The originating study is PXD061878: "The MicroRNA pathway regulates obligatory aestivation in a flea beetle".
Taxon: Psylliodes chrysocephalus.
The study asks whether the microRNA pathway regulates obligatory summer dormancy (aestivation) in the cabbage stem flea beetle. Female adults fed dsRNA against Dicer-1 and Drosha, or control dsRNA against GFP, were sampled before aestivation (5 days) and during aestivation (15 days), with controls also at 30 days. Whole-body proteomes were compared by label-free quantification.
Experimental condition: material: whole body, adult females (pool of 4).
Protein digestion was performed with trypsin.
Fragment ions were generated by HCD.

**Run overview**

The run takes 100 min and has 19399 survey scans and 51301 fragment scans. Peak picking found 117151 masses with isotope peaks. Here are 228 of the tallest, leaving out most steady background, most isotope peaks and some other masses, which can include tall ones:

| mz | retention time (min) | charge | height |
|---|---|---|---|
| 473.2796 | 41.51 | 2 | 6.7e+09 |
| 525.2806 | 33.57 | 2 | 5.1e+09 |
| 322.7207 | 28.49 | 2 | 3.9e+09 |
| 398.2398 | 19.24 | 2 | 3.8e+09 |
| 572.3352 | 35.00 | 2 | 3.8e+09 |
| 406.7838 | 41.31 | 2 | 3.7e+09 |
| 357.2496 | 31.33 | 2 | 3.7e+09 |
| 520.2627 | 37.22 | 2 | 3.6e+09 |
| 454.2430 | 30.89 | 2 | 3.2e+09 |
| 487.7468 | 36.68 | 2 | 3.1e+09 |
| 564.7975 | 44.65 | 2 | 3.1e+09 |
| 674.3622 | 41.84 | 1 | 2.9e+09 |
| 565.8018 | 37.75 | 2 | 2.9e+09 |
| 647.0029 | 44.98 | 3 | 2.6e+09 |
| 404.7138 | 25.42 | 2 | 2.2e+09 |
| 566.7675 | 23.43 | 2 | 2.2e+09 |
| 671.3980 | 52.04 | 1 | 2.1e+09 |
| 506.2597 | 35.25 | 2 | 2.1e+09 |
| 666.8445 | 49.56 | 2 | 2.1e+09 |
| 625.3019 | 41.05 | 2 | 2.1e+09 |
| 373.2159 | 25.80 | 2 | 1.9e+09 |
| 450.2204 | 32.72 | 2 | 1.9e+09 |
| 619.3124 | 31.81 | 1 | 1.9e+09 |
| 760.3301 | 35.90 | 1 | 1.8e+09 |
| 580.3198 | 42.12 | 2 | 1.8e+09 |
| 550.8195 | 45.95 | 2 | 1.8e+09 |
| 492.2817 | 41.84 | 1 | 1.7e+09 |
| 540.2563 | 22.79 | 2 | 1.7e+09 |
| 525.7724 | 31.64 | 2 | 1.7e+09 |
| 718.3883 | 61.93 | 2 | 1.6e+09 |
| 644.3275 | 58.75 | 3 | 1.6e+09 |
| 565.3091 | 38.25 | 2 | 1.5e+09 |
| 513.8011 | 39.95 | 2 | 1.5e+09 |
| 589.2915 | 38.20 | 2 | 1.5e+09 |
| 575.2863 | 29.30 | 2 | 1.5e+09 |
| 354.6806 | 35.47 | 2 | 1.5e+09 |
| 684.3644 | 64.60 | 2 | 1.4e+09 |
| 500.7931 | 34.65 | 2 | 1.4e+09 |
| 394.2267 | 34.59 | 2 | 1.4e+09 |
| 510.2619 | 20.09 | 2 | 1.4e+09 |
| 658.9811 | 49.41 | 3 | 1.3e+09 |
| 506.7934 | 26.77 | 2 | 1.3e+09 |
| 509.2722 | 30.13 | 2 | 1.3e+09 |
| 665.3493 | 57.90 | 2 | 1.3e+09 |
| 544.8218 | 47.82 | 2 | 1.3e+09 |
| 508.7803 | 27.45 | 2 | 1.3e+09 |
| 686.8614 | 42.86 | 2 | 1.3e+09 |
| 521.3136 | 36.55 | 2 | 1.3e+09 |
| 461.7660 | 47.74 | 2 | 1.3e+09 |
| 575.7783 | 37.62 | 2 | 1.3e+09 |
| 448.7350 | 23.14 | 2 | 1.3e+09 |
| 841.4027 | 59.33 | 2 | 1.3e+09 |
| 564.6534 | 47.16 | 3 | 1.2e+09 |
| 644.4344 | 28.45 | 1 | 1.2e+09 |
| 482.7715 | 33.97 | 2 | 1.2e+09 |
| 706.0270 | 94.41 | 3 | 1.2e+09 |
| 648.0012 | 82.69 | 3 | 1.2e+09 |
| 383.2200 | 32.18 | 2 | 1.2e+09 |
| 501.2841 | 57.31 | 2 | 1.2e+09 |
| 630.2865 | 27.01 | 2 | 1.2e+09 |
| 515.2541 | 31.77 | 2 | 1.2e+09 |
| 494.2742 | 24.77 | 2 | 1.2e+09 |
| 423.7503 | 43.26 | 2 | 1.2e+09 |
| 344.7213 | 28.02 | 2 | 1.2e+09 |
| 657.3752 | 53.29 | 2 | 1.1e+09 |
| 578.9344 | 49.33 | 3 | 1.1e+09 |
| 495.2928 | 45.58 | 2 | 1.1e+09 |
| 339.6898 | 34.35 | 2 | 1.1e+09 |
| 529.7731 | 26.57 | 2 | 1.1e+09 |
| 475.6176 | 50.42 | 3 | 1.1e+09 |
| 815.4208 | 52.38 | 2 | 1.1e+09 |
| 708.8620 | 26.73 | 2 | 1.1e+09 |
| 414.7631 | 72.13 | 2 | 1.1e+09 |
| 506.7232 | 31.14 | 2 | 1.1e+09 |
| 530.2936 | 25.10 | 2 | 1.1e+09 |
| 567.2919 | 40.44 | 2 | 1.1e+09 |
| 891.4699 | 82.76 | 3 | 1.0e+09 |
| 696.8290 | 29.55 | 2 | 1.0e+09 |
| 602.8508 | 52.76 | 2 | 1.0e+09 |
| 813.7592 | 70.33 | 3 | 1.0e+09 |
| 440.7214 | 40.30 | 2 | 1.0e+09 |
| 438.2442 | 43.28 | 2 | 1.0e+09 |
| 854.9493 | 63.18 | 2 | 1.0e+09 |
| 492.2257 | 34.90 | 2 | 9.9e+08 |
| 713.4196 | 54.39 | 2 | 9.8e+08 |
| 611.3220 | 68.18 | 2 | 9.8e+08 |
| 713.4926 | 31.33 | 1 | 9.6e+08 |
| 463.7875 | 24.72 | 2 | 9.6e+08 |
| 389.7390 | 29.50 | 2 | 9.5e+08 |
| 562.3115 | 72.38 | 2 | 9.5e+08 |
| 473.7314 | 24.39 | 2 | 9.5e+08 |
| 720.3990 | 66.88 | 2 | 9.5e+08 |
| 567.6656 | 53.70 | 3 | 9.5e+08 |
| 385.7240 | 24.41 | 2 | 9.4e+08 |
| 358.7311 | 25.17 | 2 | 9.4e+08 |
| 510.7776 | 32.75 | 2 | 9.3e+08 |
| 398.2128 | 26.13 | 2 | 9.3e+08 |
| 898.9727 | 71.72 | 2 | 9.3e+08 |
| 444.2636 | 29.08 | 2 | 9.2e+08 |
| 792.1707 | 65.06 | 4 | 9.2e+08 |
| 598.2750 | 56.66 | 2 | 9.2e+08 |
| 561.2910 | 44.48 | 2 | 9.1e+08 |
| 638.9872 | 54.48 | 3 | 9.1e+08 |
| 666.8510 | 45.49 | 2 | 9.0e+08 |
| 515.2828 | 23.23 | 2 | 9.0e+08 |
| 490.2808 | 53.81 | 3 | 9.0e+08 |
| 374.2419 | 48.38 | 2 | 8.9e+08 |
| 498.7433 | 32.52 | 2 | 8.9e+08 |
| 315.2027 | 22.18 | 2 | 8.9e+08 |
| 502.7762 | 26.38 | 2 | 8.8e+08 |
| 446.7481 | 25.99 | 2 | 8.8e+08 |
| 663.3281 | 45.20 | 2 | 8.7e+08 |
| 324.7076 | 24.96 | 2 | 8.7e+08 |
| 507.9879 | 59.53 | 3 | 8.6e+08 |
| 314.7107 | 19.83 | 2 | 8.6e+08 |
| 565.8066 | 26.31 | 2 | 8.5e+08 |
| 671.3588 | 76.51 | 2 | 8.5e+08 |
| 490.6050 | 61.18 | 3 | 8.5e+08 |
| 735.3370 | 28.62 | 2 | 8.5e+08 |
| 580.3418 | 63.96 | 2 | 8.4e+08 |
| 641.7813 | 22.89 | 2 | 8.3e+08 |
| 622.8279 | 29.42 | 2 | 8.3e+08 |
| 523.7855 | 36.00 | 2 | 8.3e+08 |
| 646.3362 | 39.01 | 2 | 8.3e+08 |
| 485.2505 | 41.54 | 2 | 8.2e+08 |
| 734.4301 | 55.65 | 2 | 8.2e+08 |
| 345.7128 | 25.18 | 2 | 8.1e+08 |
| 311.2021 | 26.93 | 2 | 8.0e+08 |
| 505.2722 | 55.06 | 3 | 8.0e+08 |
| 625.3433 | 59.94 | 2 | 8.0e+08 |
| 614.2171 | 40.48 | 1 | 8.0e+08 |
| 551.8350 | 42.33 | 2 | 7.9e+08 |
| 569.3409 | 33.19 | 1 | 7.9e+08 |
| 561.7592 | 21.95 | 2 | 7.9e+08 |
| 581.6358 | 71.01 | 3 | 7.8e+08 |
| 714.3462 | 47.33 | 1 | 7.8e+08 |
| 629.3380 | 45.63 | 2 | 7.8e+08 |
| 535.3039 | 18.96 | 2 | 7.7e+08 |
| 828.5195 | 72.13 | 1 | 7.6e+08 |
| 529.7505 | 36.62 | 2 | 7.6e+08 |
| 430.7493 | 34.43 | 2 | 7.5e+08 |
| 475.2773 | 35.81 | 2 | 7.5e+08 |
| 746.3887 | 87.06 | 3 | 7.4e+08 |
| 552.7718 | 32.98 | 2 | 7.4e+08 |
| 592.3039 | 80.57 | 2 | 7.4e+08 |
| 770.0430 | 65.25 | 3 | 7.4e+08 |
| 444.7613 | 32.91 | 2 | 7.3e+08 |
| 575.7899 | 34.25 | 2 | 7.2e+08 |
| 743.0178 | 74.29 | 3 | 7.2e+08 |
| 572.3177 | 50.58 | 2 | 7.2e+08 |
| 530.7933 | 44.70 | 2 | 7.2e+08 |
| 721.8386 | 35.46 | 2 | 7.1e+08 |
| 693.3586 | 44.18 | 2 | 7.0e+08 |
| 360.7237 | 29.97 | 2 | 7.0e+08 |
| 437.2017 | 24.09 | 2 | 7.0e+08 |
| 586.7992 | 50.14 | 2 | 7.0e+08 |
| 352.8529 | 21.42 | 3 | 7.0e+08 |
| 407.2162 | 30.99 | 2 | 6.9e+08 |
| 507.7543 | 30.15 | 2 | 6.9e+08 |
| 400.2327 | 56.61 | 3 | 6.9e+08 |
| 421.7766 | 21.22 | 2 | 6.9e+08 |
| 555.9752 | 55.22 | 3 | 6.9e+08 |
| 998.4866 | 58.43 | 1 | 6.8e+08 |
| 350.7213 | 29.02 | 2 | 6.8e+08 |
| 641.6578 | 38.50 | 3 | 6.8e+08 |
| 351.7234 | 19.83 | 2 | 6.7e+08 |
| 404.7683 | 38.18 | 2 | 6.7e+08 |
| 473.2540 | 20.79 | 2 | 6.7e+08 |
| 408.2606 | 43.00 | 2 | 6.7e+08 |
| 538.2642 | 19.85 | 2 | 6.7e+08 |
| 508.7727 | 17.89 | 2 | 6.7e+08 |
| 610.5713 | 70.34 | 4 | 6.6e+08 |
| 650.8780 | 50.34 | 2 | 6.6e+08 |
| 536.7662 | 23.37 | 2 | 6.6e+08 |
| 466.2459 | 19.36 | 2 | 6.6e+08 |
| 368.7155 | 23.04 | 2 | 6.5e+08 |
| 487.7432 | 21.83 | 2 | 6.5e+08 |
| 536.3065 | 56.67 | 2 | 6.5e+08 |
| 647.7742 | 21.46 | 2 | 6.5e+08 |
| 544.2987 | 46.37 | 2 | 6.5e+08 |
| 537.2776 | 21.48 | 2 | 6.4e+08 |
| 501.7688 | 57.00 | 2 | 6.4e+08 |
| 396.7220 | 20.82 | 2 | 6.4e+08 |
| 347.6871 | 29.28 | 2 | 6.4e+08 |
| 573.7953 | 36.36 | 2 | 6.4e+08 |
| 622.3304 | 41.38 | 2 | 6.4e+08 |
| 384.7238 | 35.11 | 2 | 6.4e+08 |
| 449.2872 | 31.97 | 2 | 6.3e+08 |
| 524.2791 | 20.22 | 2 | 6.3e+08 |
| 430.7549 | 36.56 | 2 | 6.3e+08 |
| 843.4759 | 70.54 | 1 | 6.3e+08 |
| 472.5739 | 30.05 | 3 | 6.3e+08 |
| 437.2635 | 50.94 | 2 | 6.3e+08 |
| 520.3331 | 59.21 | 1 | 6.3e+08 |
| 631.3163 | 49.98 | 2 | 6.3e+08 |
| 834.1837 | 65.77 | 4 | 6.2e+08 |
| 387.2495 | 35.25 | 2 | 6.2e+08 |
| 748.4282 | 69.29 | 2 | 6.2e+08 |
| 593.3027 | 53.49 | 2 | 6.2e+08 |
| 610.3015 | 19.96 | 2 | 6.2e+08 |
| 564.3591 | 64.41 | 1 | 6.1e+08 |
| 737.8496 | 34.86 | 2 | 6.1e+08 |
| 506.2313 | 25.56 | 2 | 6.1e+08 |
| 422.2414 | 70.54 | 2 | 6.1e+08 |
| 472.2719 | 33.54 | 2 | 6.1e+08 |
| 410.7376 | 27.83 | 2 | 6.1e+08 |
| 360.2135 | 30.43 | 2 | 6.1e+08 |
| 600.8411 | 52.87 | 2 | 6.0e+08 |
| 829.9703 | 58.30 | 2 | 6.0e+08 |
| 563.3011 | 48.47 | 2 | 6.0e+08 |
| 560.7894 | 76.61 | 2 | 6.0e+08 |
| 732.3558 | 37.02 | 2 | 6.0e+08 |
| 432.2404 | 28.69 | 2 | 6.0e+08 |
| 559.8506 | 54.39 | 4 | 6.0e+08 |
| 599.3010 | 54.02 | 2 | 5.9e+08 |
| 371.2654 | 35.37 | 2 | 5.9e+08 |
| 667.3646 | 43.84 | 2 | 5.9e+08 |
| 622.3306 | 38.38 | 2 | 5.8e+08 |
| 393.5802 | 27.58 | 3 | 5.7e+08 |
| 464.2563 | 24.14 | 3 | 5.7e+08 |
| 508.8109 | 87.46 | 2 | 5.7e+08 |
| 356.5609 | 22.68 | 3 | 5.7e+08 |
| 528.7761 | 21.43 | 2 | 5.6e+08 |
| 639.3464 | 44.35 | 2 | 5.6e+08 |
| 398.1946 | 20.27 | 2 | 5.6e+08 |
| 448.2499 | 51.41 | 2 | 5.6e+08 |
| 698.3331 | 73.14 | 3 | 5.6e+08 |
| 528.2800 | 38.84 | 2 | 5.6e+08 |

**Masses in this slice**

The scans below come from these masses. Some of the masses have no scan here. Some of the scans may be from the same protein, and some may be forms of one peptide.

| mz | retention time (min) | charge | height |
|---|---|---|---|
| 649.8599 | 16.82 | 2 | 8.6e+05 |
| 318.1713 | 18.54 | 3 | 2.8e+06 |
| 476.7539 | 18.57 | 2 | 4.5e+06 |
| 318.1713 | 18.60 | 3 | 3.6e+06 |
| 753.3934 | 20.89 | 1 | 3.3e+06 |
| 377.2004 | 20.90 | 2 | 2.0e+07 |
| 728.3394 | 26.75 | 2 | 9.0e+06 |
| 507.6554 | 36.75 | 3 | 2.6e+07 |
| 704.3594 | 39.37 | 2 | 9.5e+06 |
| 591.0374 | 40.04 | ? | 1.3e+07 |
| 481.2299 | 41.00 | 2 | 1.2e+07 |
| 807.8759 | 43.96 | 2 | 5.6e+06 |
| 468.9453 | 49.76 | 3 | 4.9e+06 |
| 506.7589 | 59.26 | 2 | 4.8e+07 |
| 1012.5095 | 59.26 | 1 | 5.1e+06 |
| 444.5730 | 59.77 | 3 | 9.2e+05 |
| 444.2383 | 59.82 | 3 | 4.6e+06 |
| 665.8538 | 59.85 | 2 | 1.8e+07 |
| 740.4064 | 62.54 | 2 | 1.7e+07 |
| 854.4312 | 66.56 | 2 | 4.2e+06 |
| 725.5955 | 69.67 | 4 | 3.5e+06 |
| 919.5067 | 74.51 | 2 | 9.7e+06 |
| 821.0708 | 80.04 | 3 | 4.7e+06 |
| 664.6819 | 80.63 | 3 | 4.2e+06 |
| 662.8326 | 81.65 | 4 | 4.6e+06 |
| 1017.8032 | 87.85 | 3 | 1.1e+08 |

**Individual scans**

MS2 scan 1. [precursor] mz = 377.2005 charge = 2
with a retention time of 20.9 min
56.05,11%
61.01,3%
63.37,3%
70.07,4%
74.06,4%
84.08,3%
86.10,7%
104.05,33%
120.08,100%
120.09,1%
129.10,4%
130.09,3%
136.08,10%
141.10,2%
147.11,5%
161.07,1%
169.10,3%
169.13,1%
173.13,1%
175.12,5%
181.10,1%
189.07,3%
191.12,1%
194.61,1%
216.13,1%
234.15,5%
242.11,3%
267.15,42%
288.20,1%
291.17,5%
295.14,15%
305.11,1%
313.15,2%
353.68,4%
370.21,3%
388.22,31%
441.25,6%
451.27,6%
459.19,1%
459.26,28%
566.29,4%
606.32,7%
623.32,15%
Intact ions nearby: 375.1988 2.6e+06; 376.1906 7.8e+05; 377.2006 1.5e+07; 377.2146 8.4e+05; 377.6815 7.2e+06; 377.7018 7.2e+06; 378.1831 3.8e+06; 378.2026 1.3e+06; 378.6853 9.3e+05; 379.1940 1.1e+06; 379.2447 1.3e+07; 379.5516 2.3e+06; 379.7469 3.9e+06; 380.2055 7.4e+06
Suggested sequence: FFAPGSK
Estimated probability: 99%
From: Protein disulfide-isomerase A6 homolog (PSYICH_LOCUS4479, A0A9P0CPK9)
What each peak is:
- P immonium, 70.07
- K-NH3 immonium, 84.08
- F immonium, 120.08
- y1-H2O, 129.10
- y1-NH3, 130.09
- internal AP-CO, 141.10
- y1, 147.11
- internal AP, 169.10
- y4++, 194.61
- y2-H2O, 216.13
- y2, 234.15
- internal PGS, 242.11
- a2, 267.15
- y3, 291.17
- b2, 295.14
- internal APGS, 313.15
- y4-H2O, 370.21
- y4, 388.22
- y5-H2O, 441.25
- y5, 459.26
- y6, 606.32

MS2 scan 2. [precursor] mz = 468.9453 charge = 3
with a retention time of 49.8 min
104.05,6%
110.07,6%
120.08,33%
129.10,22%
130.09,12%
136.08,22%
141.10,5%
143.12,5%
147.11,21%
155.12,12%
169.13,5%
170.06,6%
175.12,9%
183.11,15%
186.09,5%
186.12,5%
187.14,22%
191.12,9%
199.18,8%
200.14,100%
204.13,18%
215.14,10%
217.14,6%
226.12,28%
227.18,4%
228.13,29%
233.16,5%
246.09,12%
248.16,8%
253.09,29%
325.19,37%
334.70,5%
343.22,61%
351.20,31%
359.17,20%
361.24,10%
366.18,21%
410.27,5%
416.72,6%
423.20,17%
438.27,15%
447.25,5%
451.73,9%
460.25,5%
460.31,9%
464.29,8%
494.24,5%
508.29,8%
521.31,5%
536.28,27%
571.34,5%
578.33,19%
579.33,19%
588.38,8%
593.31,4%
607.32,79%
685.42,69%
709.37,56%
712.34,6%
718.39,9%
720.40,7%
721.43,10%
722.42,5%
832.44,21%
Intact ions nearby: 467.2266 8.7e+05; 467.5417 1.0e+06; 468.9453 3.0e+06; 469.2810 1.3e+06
Suggested sequence: DHIGLAIPQVITK
Estimated probability: 99%
From: Glucose-methanol-choline oxidoreductase N-terminal domain-containing protein (PSYICH_LOCUS8376, A0A9P0CWK8)
What each peak is:
- H immonium, 110.07
- y1-H2O, 129.10
- y1-NH3, 130.09
- y1, 147.11
- y2, 248.16
- b2, 253.09
- internal PQV, 325.19
- y6-NH3++, 334.70
- y6++, 343.22
- y3, 361.24
- b3, 366.18
- b4, 423.20
- internal IPQV, 438.27
- y4, 460.31
- a5, 508.29
- b5, 536.28
- y5-NH3, 571.34
- a6, 579.33
- y5, 588.38
- b6, 607.32
- y6, 685.42
- b7, 720.40

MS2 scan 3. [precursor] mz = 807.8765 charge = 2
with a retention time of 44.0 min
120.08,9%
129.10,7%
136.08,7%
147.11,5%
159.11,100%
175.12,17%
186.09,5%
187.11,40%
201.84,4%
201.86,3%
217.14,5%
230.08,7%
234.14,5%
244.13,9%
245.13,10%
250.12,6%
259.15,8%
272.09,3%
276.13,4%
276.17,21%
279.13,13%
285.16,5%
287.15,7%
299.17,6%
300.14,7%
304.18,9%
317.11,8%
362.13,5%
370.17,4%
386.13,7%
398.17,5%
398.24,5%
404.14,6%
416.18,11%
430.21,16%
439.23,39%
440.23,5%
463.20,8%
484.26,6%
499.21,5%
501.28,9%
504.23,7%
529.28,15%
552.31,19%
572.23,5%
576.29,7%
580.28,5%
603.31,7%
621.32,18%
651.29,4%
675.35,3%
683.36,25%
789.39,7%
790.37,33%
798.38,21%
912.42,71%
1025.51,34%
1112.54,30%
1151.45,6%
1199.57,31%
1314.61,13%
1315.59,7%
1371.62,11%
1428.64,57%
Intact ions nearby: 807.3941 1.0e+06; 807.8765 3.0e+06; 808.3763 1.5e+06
Suggested sequence: SVGGDSSINDMLYTR
Estimated probability: 99%
From: Glucose-methanol-choline oxidoreductase N-terminal domain-containing protein (PSYICH_LOCUS8376, A0A9P0CWK8)
What each peak is:
- Y immonium, 136.08
- a2, 159.11
- y1, 175.12
- b2, 187.11
- internal ML-CO, 217.14
- internal ND, 230.08
- b3, 244.13
- internal ML, 245.13
- y2, 276.17
- internal GGDS, 317.11
- b5-H2O, 398.17
- b5, 416.18
- y3, 439.23
- y4, 552.31
- b7-H2O, 572.23
- y5, 683.36
- y6, 798.38
- y7, 912.42
- y8, 1025.51
- y9, 1112.54
- y10, 1199.57
- y11, 1314.61
- y12, 1371.62
- y13, 1428.64

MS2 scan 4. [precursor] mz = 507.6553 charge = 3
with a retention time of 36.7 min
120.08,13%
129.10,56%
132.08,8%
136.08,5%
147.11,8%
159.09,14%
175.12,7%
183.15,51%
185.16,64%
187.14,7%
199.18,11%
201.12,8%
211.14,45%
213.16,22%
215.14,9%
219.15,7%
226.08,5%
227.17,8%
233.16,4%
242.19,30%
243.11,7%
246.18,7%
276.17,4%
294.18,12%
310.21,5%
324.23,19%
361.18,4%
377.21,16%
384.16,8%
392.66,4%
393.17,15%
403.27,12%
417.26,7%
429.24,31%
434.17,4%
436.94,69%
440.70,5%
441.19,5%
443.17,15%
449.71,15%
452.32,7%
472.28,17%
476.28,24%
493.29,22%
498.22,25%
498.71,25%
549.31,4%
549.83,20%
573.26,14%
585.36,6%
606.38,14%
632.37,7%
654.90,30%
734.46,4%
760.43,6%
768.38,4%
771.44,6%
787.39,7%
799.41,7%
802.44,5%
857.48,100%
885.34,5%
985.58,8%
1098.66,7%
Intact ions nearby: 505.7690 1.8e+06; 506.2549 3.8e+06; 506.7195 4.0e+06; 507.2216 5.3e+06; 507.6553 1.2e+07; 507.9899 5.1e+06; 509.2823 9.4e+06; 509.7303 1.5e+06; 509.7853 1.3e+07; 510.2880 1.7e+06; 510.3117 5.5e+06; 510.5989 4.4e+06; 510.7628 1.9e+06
Suggested sequence: IVPILKPGAGVVTTR
Estimated probability: 99%
From: Acetyl-CoA hydrolase (PSYICH_LOCUS1915, A0A9P0CL54)
What each peak is:
- y1, 175.12
- a2, 185.16
- b2, 213.16
- y2, 276.17
- b3, 310.21
- b6-NH3++, 324.23
- y3, 377.21
- y9++, 429.24
- y13+++, 436.94
- internal PILK, 452.32
- y4, 476.28
- y10++, 493.29
- y11++, 549.83
- y12++, 606.38
- y6, 632.37
- y13++, 654.90
- y8, 760.43
- y9, 857.48
- y10, 985.58
- y11, 1098.66

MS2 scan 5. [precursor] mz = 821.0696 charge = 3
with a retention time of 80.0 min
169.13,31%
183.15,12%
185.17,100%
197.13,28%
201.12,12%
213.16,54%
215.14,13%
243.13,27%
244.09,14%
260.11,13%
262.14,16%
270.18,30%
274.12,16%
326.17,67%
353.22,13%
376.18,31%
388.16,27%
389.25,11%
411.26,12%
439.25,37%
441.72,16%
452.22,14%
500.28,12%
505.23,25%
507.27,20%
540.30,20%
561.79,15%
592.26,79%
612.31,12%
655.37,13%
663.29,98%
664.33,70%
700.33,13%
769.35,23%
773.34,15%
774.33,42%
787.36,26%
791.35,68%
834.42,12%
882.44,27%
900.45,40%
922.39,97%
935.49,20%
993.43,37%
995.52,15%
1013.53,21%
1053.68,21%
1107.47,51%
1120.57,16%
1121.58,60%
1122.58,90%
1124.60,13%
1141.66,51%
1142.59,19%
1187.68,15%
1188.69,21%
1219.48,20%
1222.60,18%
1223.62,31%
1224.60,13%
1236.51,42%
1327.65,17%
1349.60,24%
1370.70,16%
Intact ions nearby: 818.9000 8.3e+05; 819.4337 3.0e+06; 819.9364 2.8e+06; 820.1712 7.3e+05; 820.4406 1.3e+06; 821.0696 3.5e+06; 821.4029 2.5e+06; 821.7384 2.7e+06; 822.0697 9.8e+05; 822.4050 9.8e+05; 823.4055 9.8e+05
Suggested sequence: IVPVEITC[Carbamidomethyl]SLLENAMQASENDK
Estimated probability: 99%
From: UMP-CMP kinase (PSYICH_LOCUS1591, A0A9P0CG13)
What each peak is:
- internal VP-CO, 169.13
- a2, 185.17
- internal VP, 197.13
- internal SL, 201.12
- b2, 213.16
- internal IT, 215.14
- internal EI, 243.13
- internal EN, 244.09
- internal MQ, 260.11
- y2, 262.14
- internal PVE, 326.17
- y3, 376.18
- internal PVEI, 439.25
- y4, 505.23
- internal PVEIT, 540.30
- y5, 592.26
- y6, 663.29
- internal PVEITC[Carbamidomethyl], 700.33
- y7-H2O, 773.34
- y7-NH3, 774.33
- y7, 791.35
- y8, 922.39
- y9, 993.43
- y10, 1107.47
- y11-NH3, 1219.48
- y11, 1236.51
- y12, 1349.60

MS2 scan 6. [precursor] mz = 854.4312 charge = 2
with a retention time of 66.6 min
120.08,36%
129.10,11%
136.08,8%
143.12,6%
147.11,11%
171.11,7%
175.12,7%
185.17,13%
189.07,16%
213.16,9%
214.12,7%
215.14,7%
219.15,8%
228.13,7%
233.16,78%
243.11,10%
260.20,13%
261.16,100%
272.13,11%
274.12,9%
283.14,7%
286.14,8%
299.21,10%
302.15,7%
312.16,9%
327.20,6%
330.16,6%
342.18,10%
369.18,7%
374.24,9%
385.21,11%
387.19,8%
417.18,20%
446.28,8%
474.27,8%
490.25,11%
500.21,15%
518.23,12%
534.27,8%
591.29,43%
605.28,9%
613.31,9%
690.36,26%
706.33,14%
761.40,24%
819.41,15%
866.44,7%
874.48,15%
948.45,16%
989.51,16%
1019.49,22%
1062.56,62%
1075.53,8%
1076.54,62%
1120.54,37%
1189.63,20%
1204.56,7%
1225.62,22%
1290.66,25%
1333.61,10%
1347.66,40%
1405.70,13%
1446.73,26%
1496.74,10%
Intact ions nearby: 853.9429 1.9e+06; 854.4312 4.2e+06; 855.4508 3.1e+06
Suggested sequence: MGIDTISDLAVGC[Carbamidomethyl]NLK as its M+1 isotope
Estimated probability: 99%
From: Glucose-methanol-choline oxidoreductase N-terminal domain-containing protein (PSYICH_LOCUS8376, A0A9P0CWK8)
What each peak is:
- y1-H2O, 129.10
- y1, 147.11
- b2, 189.07
- internal AVG, 228.13
- y2, 260.20
- internal GID, 286.14
- b3, 302.15
- internal IDT-H2O, 312.16
- internal IDT, 330.16
- y3, 374.24
- internal GIDT, 387.19
- b4, 417.18
- b5-H2O, 500.21
- b5, 518.23
- y4, 534.27
- y5, 591.29
- b6-H2O, 613.31
- y6, 690.36
- y7, 761.40
- y8, 874.48
- y9, 989.51
- y10, 1076.54
- y11, 1189.63
- y12, 1290.66
- b13, 1333.61
- y13, 1405.70

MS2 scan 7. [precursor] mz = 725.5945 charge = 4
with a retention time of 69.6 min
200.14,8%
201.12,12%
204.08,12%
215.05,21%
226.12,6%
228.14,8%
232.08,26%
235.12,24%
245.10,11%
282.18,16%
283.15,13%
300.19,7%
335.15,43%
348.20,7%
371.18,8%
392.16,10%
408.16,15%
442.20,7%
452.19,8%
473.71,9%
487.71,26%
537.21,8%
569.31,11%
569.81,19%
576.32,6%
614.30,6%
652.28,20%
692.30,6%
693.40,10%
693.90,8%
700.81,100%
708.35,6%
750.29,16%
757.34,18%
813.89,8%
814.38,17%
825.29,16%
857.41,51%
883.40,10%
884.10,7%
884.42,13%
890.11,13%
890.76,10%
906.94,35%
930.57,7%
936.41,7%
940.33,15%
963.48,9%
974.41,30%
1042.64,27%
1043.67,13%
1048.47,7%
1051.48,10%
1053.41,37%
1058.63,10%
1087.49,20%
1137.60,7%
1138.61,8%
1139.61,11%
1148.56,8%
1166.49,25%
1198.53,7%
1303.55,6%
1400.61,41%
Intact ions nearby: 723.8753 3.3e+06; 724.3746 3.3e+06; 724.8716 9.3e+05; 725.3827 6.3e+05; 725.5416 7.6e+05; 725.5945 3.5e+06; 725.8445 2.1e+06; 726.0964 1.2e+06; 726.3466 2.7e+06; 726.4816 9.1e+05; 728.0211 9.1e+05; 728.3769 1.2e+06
Suggested sequence: AC[Carbamidomethyl]EDKPLC[Carbamidomethyl]IVSILPHILDC[Carbamidomethyl]QSDC[Carbamidomethyl]R
Estimated probability: 99%
From: Protein disulfide-isomerase A6 homolog (PSYICH_LOCUS4479, A0A9P0CPK9)
What each peak is:
- internal SI, 201.12
- a2, 204.08
- b2, 232.08
- internal PH, 235.12
- internal IVS-H2O, 282.18
- internal IVS, 300.19
- y2, 335.15
- internal LPH, 348.20
- internal PLC[Carbamidomethyl], 371.18
- b8++, 487.71
- y4, 537.21
- internal PHILD, 576.32
- y10++, 652.28
- y11-NH3++, 692.30
- y11++, 700.81
- y12++, 757.34
- y13++, 813.89
- b7, 814.38
- y6, 825.29
- y14++, 857.41
- y22+++, 890.11
- y15++, 906.94
- y7, 940.33
- y16++, 963.48
- b8, 974.41
- y8, 1053.41
- b9, 1087.49
- y19++, 1148.56
- y9, 1166.49
- y10, 1303.55
- y11, 1400.61

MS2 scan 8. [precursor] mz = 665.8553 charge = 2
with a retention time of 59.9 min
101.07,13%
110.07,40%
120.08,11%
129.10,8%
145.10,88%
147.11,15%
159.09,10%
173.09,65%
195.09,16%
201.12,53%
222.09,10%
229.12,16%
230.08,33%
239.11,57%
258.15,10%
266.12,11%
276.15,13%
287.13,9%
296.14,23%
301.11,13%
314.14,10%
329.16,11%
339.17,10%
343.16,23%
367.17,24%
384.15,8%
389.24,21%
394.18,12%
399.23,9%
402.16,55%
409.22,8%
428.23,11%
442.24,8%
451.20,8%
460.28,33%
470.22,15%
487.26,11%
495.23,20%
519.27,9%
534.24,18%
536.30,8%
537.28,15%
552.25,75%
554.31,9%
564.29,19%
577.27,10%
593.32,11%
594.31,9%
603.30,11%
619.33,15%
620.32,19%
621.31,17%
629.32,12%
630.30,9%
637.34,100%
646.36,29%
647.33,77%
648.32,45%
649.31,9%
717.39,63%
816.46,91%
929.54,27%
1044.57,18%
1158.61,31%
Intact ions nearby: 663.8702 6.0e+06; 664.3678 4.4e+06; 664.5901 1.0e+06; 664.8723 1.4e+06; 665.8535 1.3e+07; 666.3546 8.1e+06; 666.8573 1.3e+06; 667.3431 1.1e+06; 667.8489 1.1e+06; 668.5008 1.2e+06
Suggested sequence: TANDIVAWALEK
Estimated probability: 99%
From: Protein disulfide-isomerase A6 homolog (PSYICH_LOCUS4479, A0A9P0CPK9)
What each peak is:
- y1-H2O, 129.10
- a2, 145.10
- y1, 147.11
- W immonium, 159.09
- b2, 173.09
- y2-H2O, 258.15
- y2, 276.15
- b3, 287.13
- internal AND, 301.11
- internal AWA, 329.16
- internal NDI, 343.16
- b4-H2O, 384.15
- y3, 389.24
- b4, 402.16
- internal VAWA, 428.23
- y4, 460.28
- y5, 646.36
- y6, 717.39
- y7, 816.46
- y8, 929.54
- y9, 1044.57
- y10, 1158.61

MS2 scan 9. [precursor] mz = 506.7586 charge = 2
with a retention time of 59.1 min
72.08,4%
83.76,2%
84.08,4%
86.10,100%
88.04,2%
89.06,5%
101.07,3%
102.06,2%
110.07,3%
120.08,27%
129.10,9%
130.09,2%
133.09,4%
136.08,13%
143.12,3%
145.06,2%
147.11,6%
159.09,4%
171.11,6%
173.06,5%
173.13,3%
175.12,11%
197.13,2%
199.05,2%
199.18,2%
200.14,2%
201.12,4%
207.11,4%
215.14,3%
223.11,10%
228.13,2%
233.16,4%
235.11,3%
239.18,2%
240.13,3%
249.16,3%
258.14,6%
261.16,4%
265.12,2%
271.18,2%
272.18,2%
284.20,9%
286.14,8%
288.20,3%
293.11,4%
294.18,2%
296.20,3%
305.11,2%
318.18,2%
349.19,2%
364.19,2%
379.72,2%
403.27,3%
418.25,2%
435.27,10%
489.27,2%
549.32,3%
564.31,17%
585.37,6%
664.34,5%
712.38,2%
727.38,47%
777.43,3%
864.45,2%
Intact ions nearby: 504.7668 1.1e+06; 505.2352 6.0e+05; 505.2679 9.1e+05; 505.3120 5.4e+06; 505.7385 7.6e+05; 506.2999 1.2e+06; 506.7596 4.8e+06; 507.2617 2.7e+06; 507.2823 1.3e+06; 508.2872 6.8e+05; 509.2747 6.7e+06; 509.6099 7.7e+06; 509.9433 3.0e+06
Suggested sequence: DGIYEFLR
Estimated probability: 99%
From: Protein disulfide-isomerase A6 homolog (PSYICH_LOCUS4479, A0A9P0CPK9)
What each peak is:
- L/I immonium, 86.10
- a1, 88.04
- E immonium, 102.06
- F immonium, 120.08
- Y immonium, 136.08
- internal GI-CO, 143.12
- a2, 145.06
- internal GI, 171.11
- b2, 173.06
- y1, 175.12
- internal FL-CO, 233.16
- a3, 258.14
- internal FL, 261.16
- internal YE-CO, 265.12
- y2-NH3, 271.18
- b3, 286.14
- y2, 288.20
- internal YE, 293.11
- y5++, 364.19
- y3-NH3, 418.25
- y3, 435.27
- y4, 564.31
- y5, 727.38

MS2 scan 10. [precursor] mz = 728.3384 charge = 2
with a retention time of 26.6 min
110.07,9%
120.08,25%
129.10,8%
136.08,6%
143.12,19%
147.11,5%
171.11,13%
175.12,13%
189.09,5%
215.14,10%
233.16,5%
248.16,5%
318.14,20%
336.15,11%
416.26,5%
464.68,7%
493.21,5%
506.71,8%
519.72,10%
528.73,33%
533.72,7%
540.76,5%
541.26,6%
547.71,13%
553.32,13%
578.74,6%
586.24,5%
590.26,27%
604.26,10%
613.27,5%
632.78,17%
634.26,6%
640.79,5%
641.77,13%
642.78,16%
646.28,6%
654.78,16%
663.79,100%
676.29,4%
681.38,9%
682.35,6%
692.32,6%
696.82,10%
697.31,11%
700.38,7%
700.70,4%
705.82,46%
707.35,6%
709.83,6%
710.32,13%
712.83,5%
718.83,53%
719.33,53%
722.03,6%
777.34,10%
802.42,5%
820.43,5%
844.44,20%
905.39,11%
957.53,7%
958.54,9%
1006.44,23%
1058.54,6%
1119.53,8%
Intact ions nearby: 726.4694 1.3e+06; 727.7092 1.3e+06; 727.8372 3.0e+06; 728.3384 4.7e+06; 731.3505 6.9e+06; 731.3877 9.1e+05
Suggested sequence: TSFLTQTEEENR as its M+1 isotope
Estimated probability: 90%
From: SH3 domain-containing protein (PSYICH_LOCUS7819, A0A9P0GDP7)
What each peak is:
- F immonium, 120.08
- y1, 175.12
- b2, 189.09
- b3-H2O, 318.14
- b3, 336.15
- y5, 676.29
- p-H2O++, 718.83
- p-NH3++, 719.33
- y6, 777.34
- y7, 905.39
- y8, 1006.44
- y9, 1119.53

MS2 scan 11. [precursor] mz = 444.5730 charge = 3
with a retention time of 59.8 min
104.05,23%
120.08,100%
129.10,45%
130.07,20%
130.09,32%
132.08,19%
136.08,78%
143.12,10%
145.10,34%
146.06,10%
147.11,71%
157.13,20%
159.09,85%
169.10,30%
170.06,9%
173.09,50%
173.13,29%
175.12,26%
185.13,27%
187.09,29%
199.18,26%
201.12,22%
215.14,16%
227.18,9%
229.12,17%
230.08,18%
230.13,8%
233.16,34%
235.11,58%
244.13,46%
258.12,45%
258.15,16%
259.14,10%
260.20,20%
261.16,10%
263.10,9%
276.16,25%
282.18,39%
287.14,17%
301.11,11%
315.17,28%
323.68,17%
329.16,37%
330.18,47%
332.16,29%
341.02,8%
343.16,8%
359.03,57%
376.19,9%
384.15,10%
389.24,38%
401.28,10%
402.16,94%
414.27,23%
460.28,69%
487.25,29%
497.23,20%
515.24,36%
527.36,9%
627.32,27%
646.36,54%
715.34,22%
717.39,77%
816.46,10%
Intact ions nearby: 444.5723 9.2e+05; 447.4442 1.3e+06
Suggested sequence: TANDIVAWALEK as its M+1 isotope
Estimated probability: 99%
From: Protein disulfide-isomerase A6 homolog (PSYICH_LOCUS4479, A0A9P0CPK9)
What each peak is:
- y1-H2O, 129.10
- y1-NH3, 130.09
- a2, 145.10
- y1, 147.11
- internal AL-CO, 157.13
- W immonium, 159.09
- b2, 173.09
- internal AL, 185.13
- internal DI-CO, 201.12
- internal DI, 229.12
- internal ND, 230.08
- y2, 276.16
- b3, 287.14
- internal AND, 301.11
- y5-NH3++, 315.17
- y5++, 323.68
- internal AWA, 329.16
- internal NDI, 343.16
- b4-H2O, 384.15
- y3, 389.24
- b4, 402.16
- y4, 460.28
- a5, 487.25
- b5-H2O, 497.23
- b5, 515.24
- y5, 646.36
- y6, 717.39
- y7, 816.46

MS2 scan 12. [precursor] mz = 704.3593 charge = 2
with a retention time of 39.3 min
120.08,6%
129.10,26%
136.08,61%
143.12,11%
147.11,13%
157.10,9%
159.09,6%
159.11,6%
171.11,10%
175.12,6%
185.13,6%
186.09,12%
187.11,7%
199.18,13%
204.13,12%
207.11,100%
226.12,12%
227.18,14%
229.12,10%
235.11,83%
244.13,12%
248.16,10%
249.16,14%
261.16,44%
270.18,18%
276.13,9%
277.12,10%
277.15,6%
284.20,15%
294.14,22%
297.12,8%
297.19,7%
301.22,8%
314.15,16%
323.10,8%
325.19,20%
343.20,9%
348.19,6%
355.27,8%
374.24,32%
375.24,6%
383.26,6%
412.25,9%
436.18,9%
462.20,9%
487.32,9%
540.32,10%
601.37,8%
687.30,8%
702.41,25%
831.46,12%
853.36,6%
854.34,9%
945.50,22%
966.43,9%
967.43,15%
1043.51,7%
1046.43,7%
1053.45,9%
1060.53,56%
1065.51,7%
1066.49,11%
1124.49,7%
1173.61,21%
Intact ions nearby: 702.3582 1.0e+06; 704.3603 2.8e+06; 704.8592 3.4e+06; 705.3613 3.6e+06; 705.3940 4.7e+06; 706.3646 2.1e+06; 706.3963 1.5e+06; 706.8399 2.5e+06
Suggested sequence: AYIDNETNILGGK
Estimated probability: 99%
From: Uncharacterized protein (PSYICH_LOCUS12585, A0A9P0D552)
What each peak is:
- y1-H2O, 129.10
- Y immonium, 136.08
- internal LG-CO, 143.12
- y1, 147.11
- internal LG, 171.11
- y2-NH3, 187.11
- internal IL-CO, 199.18
- y2, 204.13
- a2, 207.11
- internal IL, 227.18
- internal ID, 229.12
- b2, 235.11
- y3-NH3, 244.13
- internal YI-CO, 249.16
- y3, 261.16
- internal YI, 277.15
- internal ILG, 284.20
- y7-NH3++, 343.20
- b3, 348.19
- y4, 374.24
- y5, 487.32
- y6, 601.37
- y7, 702.41
- y8, 831.46
- y9, 945.50
- y10-NH3, 1043.51
- y10, 1060.53
- y11, 1173.61

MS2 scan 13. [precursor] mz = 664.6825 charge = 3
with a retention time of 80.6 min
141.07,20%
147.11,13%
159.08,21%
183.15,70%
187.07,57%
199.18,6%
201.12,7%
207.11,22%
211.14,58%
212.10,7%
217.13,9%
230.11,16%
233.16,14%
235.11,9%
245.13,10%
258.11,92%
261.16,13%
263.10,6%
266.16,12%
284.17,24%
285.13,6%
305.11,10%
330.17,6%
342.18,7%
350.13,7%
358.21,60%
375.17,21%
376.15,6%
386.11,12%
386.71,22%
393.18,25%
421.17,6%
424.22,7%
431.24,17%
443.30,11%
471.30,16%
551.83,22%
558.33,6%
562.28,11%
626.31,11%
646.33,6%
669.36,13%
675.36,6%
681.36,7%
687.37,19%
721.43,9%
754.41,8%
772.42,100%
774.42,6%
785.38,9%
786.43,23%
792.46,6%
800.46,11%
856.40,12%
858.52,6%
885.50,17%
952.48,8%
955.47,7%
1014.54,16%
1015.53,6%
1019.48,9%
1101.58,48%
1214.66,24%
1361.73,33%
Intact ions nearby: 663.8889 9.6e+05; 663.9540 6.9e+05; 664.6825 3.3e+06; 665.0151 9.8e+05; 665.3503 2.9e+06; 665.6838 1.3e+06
Suggested sequence: ADAYPIFLSEIPLMFHK
Estimated probability: 99%
From: Acetyl-CoA hydrolase (PSYICH_LOCUS1915, A0A9P0CL54)
What each peak is:
- y1, 147.11
- a2, 159.08
- internal PI-CO, 183.15
- b2, 187.07
- internal LS, 201.12
- internal AY-CO, 207.11
- internal PI, 211.14
- a3, 230.11
- internal IF-CO, 233.16
- internal AY, 235.11
- b3, 258.11
- internal IF, 261.16
- y2-H2O, 266.16
- y2, 284.17
- internal FH, 285.13
- internal PLM, 342.18
- internal DAY, 350.13
- internal PIF, 358.21
- y6++, 386.71
- a4, 393.18
- b4, 421.17
- y3, 431.24
- internal PIFL, 471.30
- internal PIFLS, 558.33
- y4, 562.28
- internal PLMFH, 626.31
- y5, 675.36
- y11++, 681.36
- internal PIFLSE, 687.37
- y6, 772.42
- y13++, 786.43
- y7, 885.50
- y16-NH3++, 952.48
- y8, 1014.54
- y9, 1101.58
- y10, 1214.66
- y11, 1361.73

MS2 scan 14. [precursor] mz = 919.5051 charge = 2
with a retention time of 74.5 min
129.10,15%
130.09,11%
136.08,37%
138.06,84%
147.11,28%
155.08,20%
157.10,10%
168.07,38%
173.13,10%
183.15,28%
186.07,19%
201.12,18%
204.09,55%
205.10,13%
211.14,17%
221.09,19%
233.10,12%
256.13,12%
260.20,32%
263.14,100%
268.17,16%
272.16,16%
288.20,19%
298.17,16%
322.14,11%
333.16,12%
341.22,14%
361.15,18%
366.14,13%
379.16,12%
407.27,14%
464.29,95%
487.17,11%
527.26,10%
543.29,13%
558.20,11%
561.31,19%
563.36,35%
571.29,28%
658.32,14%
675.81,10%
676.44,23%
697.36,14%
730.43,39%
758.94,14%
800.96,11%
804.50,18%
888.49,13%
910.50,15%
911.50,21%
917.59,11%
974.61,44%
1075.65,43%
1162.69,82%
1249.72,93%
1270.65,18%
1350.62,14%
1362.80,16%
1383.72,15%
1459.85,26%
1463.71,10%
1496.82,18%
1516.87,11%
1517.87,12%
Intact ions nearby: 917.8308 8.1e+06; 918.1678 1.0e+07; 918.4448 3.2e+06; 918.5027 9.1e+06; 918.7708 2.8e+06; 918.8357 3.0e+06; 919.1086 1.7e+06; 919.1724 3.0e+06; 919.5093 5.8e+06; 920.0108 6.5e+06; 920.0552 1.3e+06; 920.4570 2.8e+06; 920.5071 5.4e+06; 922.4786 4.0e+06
Suggested sequence: YGTGPLSSTGLQLVGFIK
Estimated probability: 99%
From: Glucose-methanol-choline oxidoreductase N-terminal domain-containing protein (PSYICH_LOCUS8376, A0A9P0CWK8)
What each peak is:
- y1-H2O, 129.10
- y1-NH3, 130.09
- Y immonium, 136.08
- y1, 147.11
- internal GP, 155.08
- internal VG, 157.10
- internal LS-CO, 173.13
- internal PL-CO, 183.15
- internal LS, 201.12
- internal PL, 211.14
- b2, 221.09
- internal TGP, 256.13
- y2, 260.20
- internal GPL, 268.17
- internal TGL, 272.16
- internal PLS, 298.17
- b3, 322.14
- internal QLV, 341.22
- b4-H2O, 361.15
- b4, 379.16
- y3, 407.27
- y4, 464.29
- y5, 563.36
- b6-H2O, 571.29
- b7-H2O, 658.32
- y6, 676.44
- y14++, 730.43
- y15++, 758.94
- y7, 804.50
- p-H2O++, 910.50
- y8, 917.59
- y9, 974.61
- y10, 1075.65
- y11, 1162.69
- y12, 1249.72
- y13, 1362.80
- y14, 1459.85
- y15, 1516.87
- y15 iso1, 1517.87

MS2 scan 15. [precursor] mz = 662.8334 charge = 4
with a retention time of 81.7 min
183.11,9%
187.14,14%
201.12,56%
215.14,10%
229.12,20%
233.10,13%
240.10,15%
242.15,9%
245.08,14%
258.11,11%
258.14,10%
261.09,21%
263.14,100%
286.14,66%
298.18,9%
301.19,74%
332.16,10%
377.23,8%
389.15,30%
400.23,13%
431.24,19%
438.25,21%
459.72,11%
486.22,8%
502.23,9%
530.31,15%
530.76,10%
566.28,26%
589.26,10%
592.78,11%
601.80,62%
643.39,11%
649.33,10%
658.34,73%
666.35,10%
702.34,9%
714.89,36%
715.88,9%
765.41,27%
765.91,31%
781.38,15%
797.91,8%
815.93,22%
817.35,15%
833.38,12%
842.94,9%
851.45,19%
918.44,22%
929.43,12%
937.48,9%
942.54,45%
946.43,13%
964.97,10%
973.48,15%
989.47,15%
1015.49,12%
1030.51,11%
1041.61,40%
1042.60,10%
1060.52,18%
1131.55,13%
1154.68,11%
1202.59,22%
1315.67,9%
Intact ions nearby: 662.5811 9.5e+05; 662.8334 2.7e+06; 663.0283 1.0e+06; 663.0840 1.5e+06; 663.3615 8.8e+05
Suggested sequence: SIMEQLDEATTLIAAAAHDLDHPGK as its M+1 isotope
Estimated probability: 99%
From: 3',5'-cyclic-AMP phosphodiesterase (PSYICH_LOCUS9707, A0A9P0CUV3)
What each peak is:
- b2-H2O, 183.11
- internal TL-CO, 187.14
- b2, 201.12
- internal TL, 215.14
- internal LD, 229.12
- internal ME-CO, 233.10
- internal EQ-H2O, 240.10
- internal QL, 242.15
- internal DE, 245.08
- internal EQ, 258.11
- internal ME, 261.09
- y3, 301.19
- b3, 332.16
- internal MEQ, 389.15
- y4, 438.25
- y8++, 459.72
- internal EQLD, 486.22
- internal IMEQ, 502.23
- y10++, 530.76
- y11++, 566.28
- b5, 589.26
- y12++, 601.80
- y19+++, 649.33
- y13++, 658.34
- y6, 666.35
- b6, 702.34
- y14++, 714.89
- y15++, 765.41
- y15++ iso1, 765.91
- y7, 781.38
- y16++, 815.93
- y17-NH3++, 842.94
- y17++, 851.45
- y8, 918.44
- b8, 946.43
- y19-NH3++, 964.97
- y19++, 973.48
- y9, 989.47
- y10, 1060.52
- y11, 1131.55
- y12, 1202.59
- y13, 1315.67

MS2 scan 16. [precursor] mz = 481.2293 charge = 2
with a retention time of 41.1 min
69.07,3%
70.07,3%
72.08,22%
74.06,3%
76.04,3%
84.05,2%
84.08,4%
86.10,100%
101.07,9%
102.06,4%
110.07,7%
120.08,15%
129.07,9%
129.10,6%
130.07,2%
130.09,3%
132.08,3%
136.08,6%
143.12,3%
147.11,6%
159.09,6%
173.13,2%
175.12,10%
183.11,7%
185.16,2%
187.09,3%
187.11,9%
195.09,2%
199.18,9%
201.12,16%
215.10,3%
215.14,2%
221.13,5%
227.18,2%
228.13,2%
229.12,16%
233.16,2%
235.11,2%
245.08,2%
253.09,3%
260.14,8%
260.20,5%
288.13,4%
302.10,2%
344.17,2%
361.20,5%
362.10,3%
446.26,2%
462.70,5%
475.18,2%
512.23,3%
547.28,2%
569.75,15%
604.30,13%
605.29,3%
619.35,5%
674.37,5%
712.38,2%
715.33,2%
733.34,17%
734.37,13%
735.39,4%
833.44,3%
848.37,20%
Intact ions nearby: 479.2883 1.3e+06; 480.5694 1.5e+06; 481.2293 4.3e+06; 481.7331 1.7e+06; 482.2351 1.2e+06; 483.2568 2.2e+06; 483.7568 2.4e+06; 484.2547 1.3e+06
Suggested sequence: IDEGWWR
Estimated probability: 99%
From: SH3 domain-containing protein (PSYICH_LOCUS7819, A0A9P0GDP7)
What each peak is:
- E-H2O immonium, 84.05
- L/I immonium, 86.10
- E immonium, 102.06
- W immonium, 159.09
- y1, 175.12
- a2, 201.12
- b2, 229.12
- internal DE, 245.08
- internal DEG, 302.10
- y2-NH3, 344.17
- y2, 361.20
- y3, 547.28
- y4, 604.30
- y5-H2O, 715.33
- y5, 733.34
- y6, 848.37

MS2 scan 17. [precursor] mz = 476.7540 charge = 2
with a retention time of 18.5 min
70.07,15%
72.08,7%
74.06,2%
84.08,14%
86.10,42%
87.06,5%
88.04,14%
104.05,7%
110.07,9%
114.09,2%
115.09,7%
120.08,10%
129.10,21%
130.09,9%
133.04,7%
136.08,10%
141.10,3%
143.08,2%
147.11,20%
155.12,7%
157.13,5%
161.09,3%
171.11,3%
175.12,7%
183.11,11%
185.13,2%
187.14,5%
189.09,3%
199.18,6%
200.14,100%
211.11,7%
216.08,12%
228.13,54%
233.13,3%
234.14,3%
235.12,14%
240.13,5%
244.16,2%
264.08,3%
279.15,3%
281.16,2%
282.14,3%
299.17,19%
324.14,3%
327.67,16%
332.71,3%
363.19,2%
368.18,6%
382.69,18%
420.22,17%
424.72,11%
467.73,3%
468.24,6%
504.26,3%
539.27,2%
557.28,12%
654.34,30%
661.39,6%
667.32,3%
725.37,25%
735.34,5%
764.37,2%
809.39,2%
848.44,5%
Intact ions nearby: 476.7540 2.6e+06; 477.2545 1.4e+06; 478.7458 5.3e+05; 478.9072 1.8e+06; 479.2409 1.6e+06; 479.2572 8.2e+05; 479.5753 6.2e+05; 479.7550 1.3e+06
Suggested sequence: NLAPHWSK
Estimated probability: 99%
From: Protein disulfide-isomerase A6 homolog (PSYICH_LOCUS4479, A0A9P0CPK9)
What each peak is:
- P immonium, 70.07
- K-NH3 immonium, 84.08
- L/I immonium, 86.10
- a1, 87.06
- H immonium, 110.07
- y1-H2O, 129.10
- y1-NH3, 130.09
- y1, 147.11
- internal LA-CO, 157.13
- internal LA, 185.13
- a2, 200.14
- b2-NH3, 211.11
- b2, 228.13
- y2, 234.14
- internal PH, 235.12
- y4++, 279.15
- b3-H2O, 281.16
- b3-NH3, 282.14
- b3, 299.17
- internal HW, 324.14
- y5++, 327.67
- y6++, 363.19
- y3, 420.22
- p-NH3++, 468.24
- y4-H2O, 539.27
- y4, 557.28
- y5, 654.34
- y6, 725.37

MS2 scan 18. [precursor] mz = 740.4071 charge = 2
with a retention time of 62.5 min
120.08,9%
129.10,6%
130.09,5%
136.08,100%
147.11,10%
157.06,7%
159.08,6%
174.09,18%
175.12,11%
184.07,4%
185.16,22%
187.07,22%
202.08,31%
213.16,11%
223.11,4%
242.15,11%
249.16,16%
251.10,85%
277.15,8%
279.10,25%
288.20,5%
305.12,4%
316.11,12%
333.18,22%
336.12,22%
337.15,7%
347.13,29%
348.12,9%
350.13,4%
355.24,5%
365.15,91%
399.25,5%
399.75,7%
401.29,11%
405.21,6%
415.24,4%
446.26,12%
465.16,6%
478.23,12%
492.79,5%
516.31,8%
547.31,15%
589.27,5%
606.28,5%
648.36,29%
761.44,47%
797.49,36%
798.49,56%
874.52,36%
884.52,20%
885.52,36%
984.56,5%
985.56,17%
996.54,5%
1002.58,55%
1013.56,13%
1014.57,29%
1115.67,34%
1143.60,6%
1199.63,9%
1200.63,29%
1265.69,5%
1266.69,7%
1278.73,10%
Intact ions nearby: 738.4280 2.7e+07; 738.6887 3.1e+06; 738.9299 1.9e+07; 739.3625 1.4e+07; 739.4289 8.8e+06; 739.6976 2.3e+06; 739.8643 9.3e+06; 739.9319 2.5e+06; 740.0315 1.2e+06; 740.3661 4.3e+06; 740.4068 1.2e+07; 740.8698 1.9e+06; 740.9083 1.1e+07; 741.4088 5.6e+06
Suggested sequence: NSYIQILTTIGEK
Estimated probability: 99%
From: Protein disulfide-isomerase A6 homolog (PSYICH_LOCUS4479, A0A9P0CPK9)
What each peak is:
- y1-H2O, 129.10
- y1-NH3, 130.09
- Y immonium, 136.08
- y1, 147.11
- internal GE-CO, 159.08
- a2, 174.09
- b2-H2O, 184.07
- internal GE, 187.07
- b2, 202.08
- internal SY-CO, 223.11
- internal IQ, 242.15
- internal YI-CO, 249.16
- internal SY, 251.10
- internal YI, 277.15
- y3, 333.18
- a3, 337.15
- b3-H2O, 347.13
- b3-NH3, 348.12
- internal IQI, 355.24
- b3, 365.15
- internal YIQ, 405.21
- y4, 446.26
- b4, 478.23
- y9-H2O++, 492.79
- y5, 547.31
- b5-NH3, 589.27
- b5, 606.28
- y6, 648.36
- y7, 761.44
- y8, 874.52
- y9-NH3, 985.56
- y9, 1002.58
- y10, 1115.67
- y11, 1278.73
Apparently also in the isolation window: DYGEESPALDILR (2+, m/z 739.36): y1 175.12, b2 279.10, y2 288.20, b3 336.12, y3 401.29, b4 465.16, y4 516.31, y7 797.49, y8 884.52, y9 1013.56, y11 1199.63

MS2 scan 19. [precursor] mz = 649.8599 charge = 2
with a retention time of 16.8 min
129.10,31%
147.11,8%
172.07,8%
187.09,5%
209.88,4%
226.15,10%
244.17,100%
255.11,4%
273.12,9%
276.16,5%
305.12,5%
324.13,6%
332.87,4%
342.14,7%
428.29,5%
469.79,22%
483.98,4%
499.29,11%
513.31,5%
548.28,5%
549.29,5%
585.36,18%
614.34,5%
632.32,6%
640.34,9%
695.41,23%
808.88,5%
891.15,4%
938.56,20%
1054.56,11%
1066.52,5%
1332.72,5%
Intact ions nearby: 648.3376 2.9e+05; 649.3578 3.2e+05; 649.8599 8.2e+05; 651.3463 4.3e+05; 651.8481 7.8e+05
Suggested sequence: GNTSPVKGEALPK as its M+1 isotope
Estimated probability: 99%
From: Protein disulfide-isomerase A6 homolog (PSYICH_LOCUS4479, A0A9P0CPK9)
What each peak is:
- y1-H2O, 129.10
- y1, 147.11
- b2, 172.07
- y2-H2O, 226.15
- y2, 244.17
- b3-H2O, 255.11
- b3, 273.12
- b4-H2O, 342.14
- y4, 428.29
- y9++, 469.79
- y10++, 513.31
- y6, 614.34
- p-H2O++, 640.34
- y9, 938.56
- b11, 1054.56

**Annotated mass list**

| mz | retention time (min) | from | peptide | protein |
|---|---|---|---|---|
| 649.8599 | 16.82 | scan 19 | GNTSPVKGEALPK as its M+1 isotope | Protein disulfide-isomerase A6 homolog (A0A9P0CPK9) |
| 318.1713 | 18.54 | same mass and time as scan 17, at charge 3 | NLAPHWSK | Protein disulfide-isomerase A6 homolog (A0A9P0CPK9) |
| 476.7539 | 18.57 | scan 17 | NLAPHWSK | Protein disulfide-isomerase A6 homolog (A0A9P0CPK9) |
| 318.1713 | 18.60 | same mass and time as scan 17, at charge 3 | NLAPHWSK | Protein disulfide-isomerase A6 homolog (A0A9P0CPK9) |
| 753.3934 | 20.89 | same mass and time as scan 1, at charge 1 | FFAPGSK | Protein disulfide-isomerase A6 homolog (A0A9P0CPK9) |
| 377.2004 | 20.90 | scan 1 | FFAPGSK | Protein disulfide-isomerase A6 homolog (A0A9P0CPK9) |
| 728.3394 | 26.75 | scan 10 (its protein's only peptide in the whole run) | TSFLTQTEEENR as its M+1 isotope | SH3 domain-containing protein (A0A9P0GDP7) (rests on one peptide) |
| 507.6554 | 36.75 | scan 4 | IVPILKPGAGVVTTR | Acetyl-CoA hydrolase (A0A9P0CL54) |
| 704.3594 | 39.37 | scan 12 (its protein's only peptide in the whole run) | AYIDNETNILGGK | Uncharacterized protein (A0A9P0D552) (rests on one peptide) |
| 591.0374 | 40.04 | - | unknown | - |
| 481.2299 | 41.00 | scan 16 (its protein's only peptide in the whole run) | IDEGWWR | SH3 domain-containing protein (A0A9P0GDP7) (rests on one peptide) |
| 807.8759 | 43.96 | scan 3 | SVGGDSSINDMLYTR | Glucose-methanol-choline oxidoreductase N-terminal domain-containing protein (A0A9P0CWK8) |
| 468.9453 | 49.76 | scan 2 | DHIGLAIPQVITK | Glucose-methanol-choline oxidoreductase N-terminal domain-containing protein (A0A9P0CWK8) |
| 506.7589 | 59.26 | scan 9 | DGIYEFLR | Protein disulfide-isomerase A6 homolog (A0A9P0CPK9) |
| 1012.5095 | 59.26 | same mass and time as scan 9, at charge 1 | DGIYEFLR | Protein disulfide-isomerase A6 homolog (A0A9P0CPK9) |
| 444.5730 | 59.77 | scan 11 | TANDIVAWALEK as its M+1 isotope | Protein disulfide-isomerase A6 homolog (A0A9P0CPK9) |
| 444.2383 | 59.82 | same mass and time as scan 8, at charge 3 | TANDIVAWALEK | Protein disulfide-isomerase A6 homolog (A0A9P0CPK9) |
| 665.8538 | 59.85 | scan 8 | TANDIVAWALEK | Protein disulfide-isomerase A6 homolog (A0A9P0CPK9) |
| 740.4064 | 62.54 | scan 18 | NSYIQILTTIGEK | Protein disulfide-isomerase A6 homolog (A0A9P0CPK9) |
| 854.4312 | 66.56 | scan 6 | MGIDTISDLAVGC[Carbamidomethyl]NLK as its M+1 isotope | Glucose-methanol-choline oxidoreductase N-terminal domain-containing protein (A0A9P0CWK8) |
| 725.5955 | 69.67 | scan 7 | AC[Carbamidomethyl]EDKPLC[Carbamidomethyl]IVSILPHILDC[Carbamidomethyl]QSDC[Carbamidomethyl]R | Protein disulfide-isomerase A6 homolog (A0A9P0CPK9) |
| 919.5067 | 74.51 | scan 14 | YGTGPLSSTGLQLVGFIK | Glucose-methanol-choline oxidoreductase N-terminal domain-containing protein (A0A9P0CWK8) |
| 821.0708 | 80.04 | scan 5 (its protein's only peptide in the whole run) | IVPVEITC[Carbamidomethyl]SLLENAMQASENDK | UMP-CMP kinase (A0A9P0CG13) (rests on one peptide) |
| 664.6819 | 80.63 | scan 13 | ADAYPIFLSEIPLMFHK | Acetyl-CoA hydrolase (A0A9P0CL54) |
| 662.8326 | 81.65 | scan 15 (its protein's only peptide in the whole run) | SIMEQLDEATTLIAAAAHDLDHPGK as its M+1 isotope | 3',5'-cyclic-AMP phosphodiesterase (A0A9P0CUV3) (rests on one peptide) |
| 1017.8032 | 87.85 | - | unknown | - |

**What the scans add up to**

- Scans 1, 7, 8, 9, 11, 17, 18 and 19: 7 peptides of Protein disulfide-isomerase A6 homolog (PSYICH_LOCUS4479, A0A9P0CPK9). These scans cover residues 186-193, 229-235, 246-257, 279-315, 368-375 and 382-394 of its 427 residues.
- Scans 2, 3, 6 and 14: 4 peptides of Glucose-methanol-choline oxidoreductase N-terminal domain-containing protein (PSYICH_LOCUS8376, A0A9P0CWK8). These scans cover residues 153-167, 249-261, 349-364 and 486-503 of its 718 residues.
- Scans 4 and 13: 2 peptides of Acetyl-CoA hydrolase (PSYICH_LOCUS1915, A0A9P0CL54). These scans cover residues 137-153 and 412-426 of its 479 residues.
- Scans 10 and 16: 2 peptides of SH3 domain-containing protein (PSYICH_LOCUS7819, A0A9P0GDP7). These scans cover residues 337-348 and 517-523 of its 542 residues.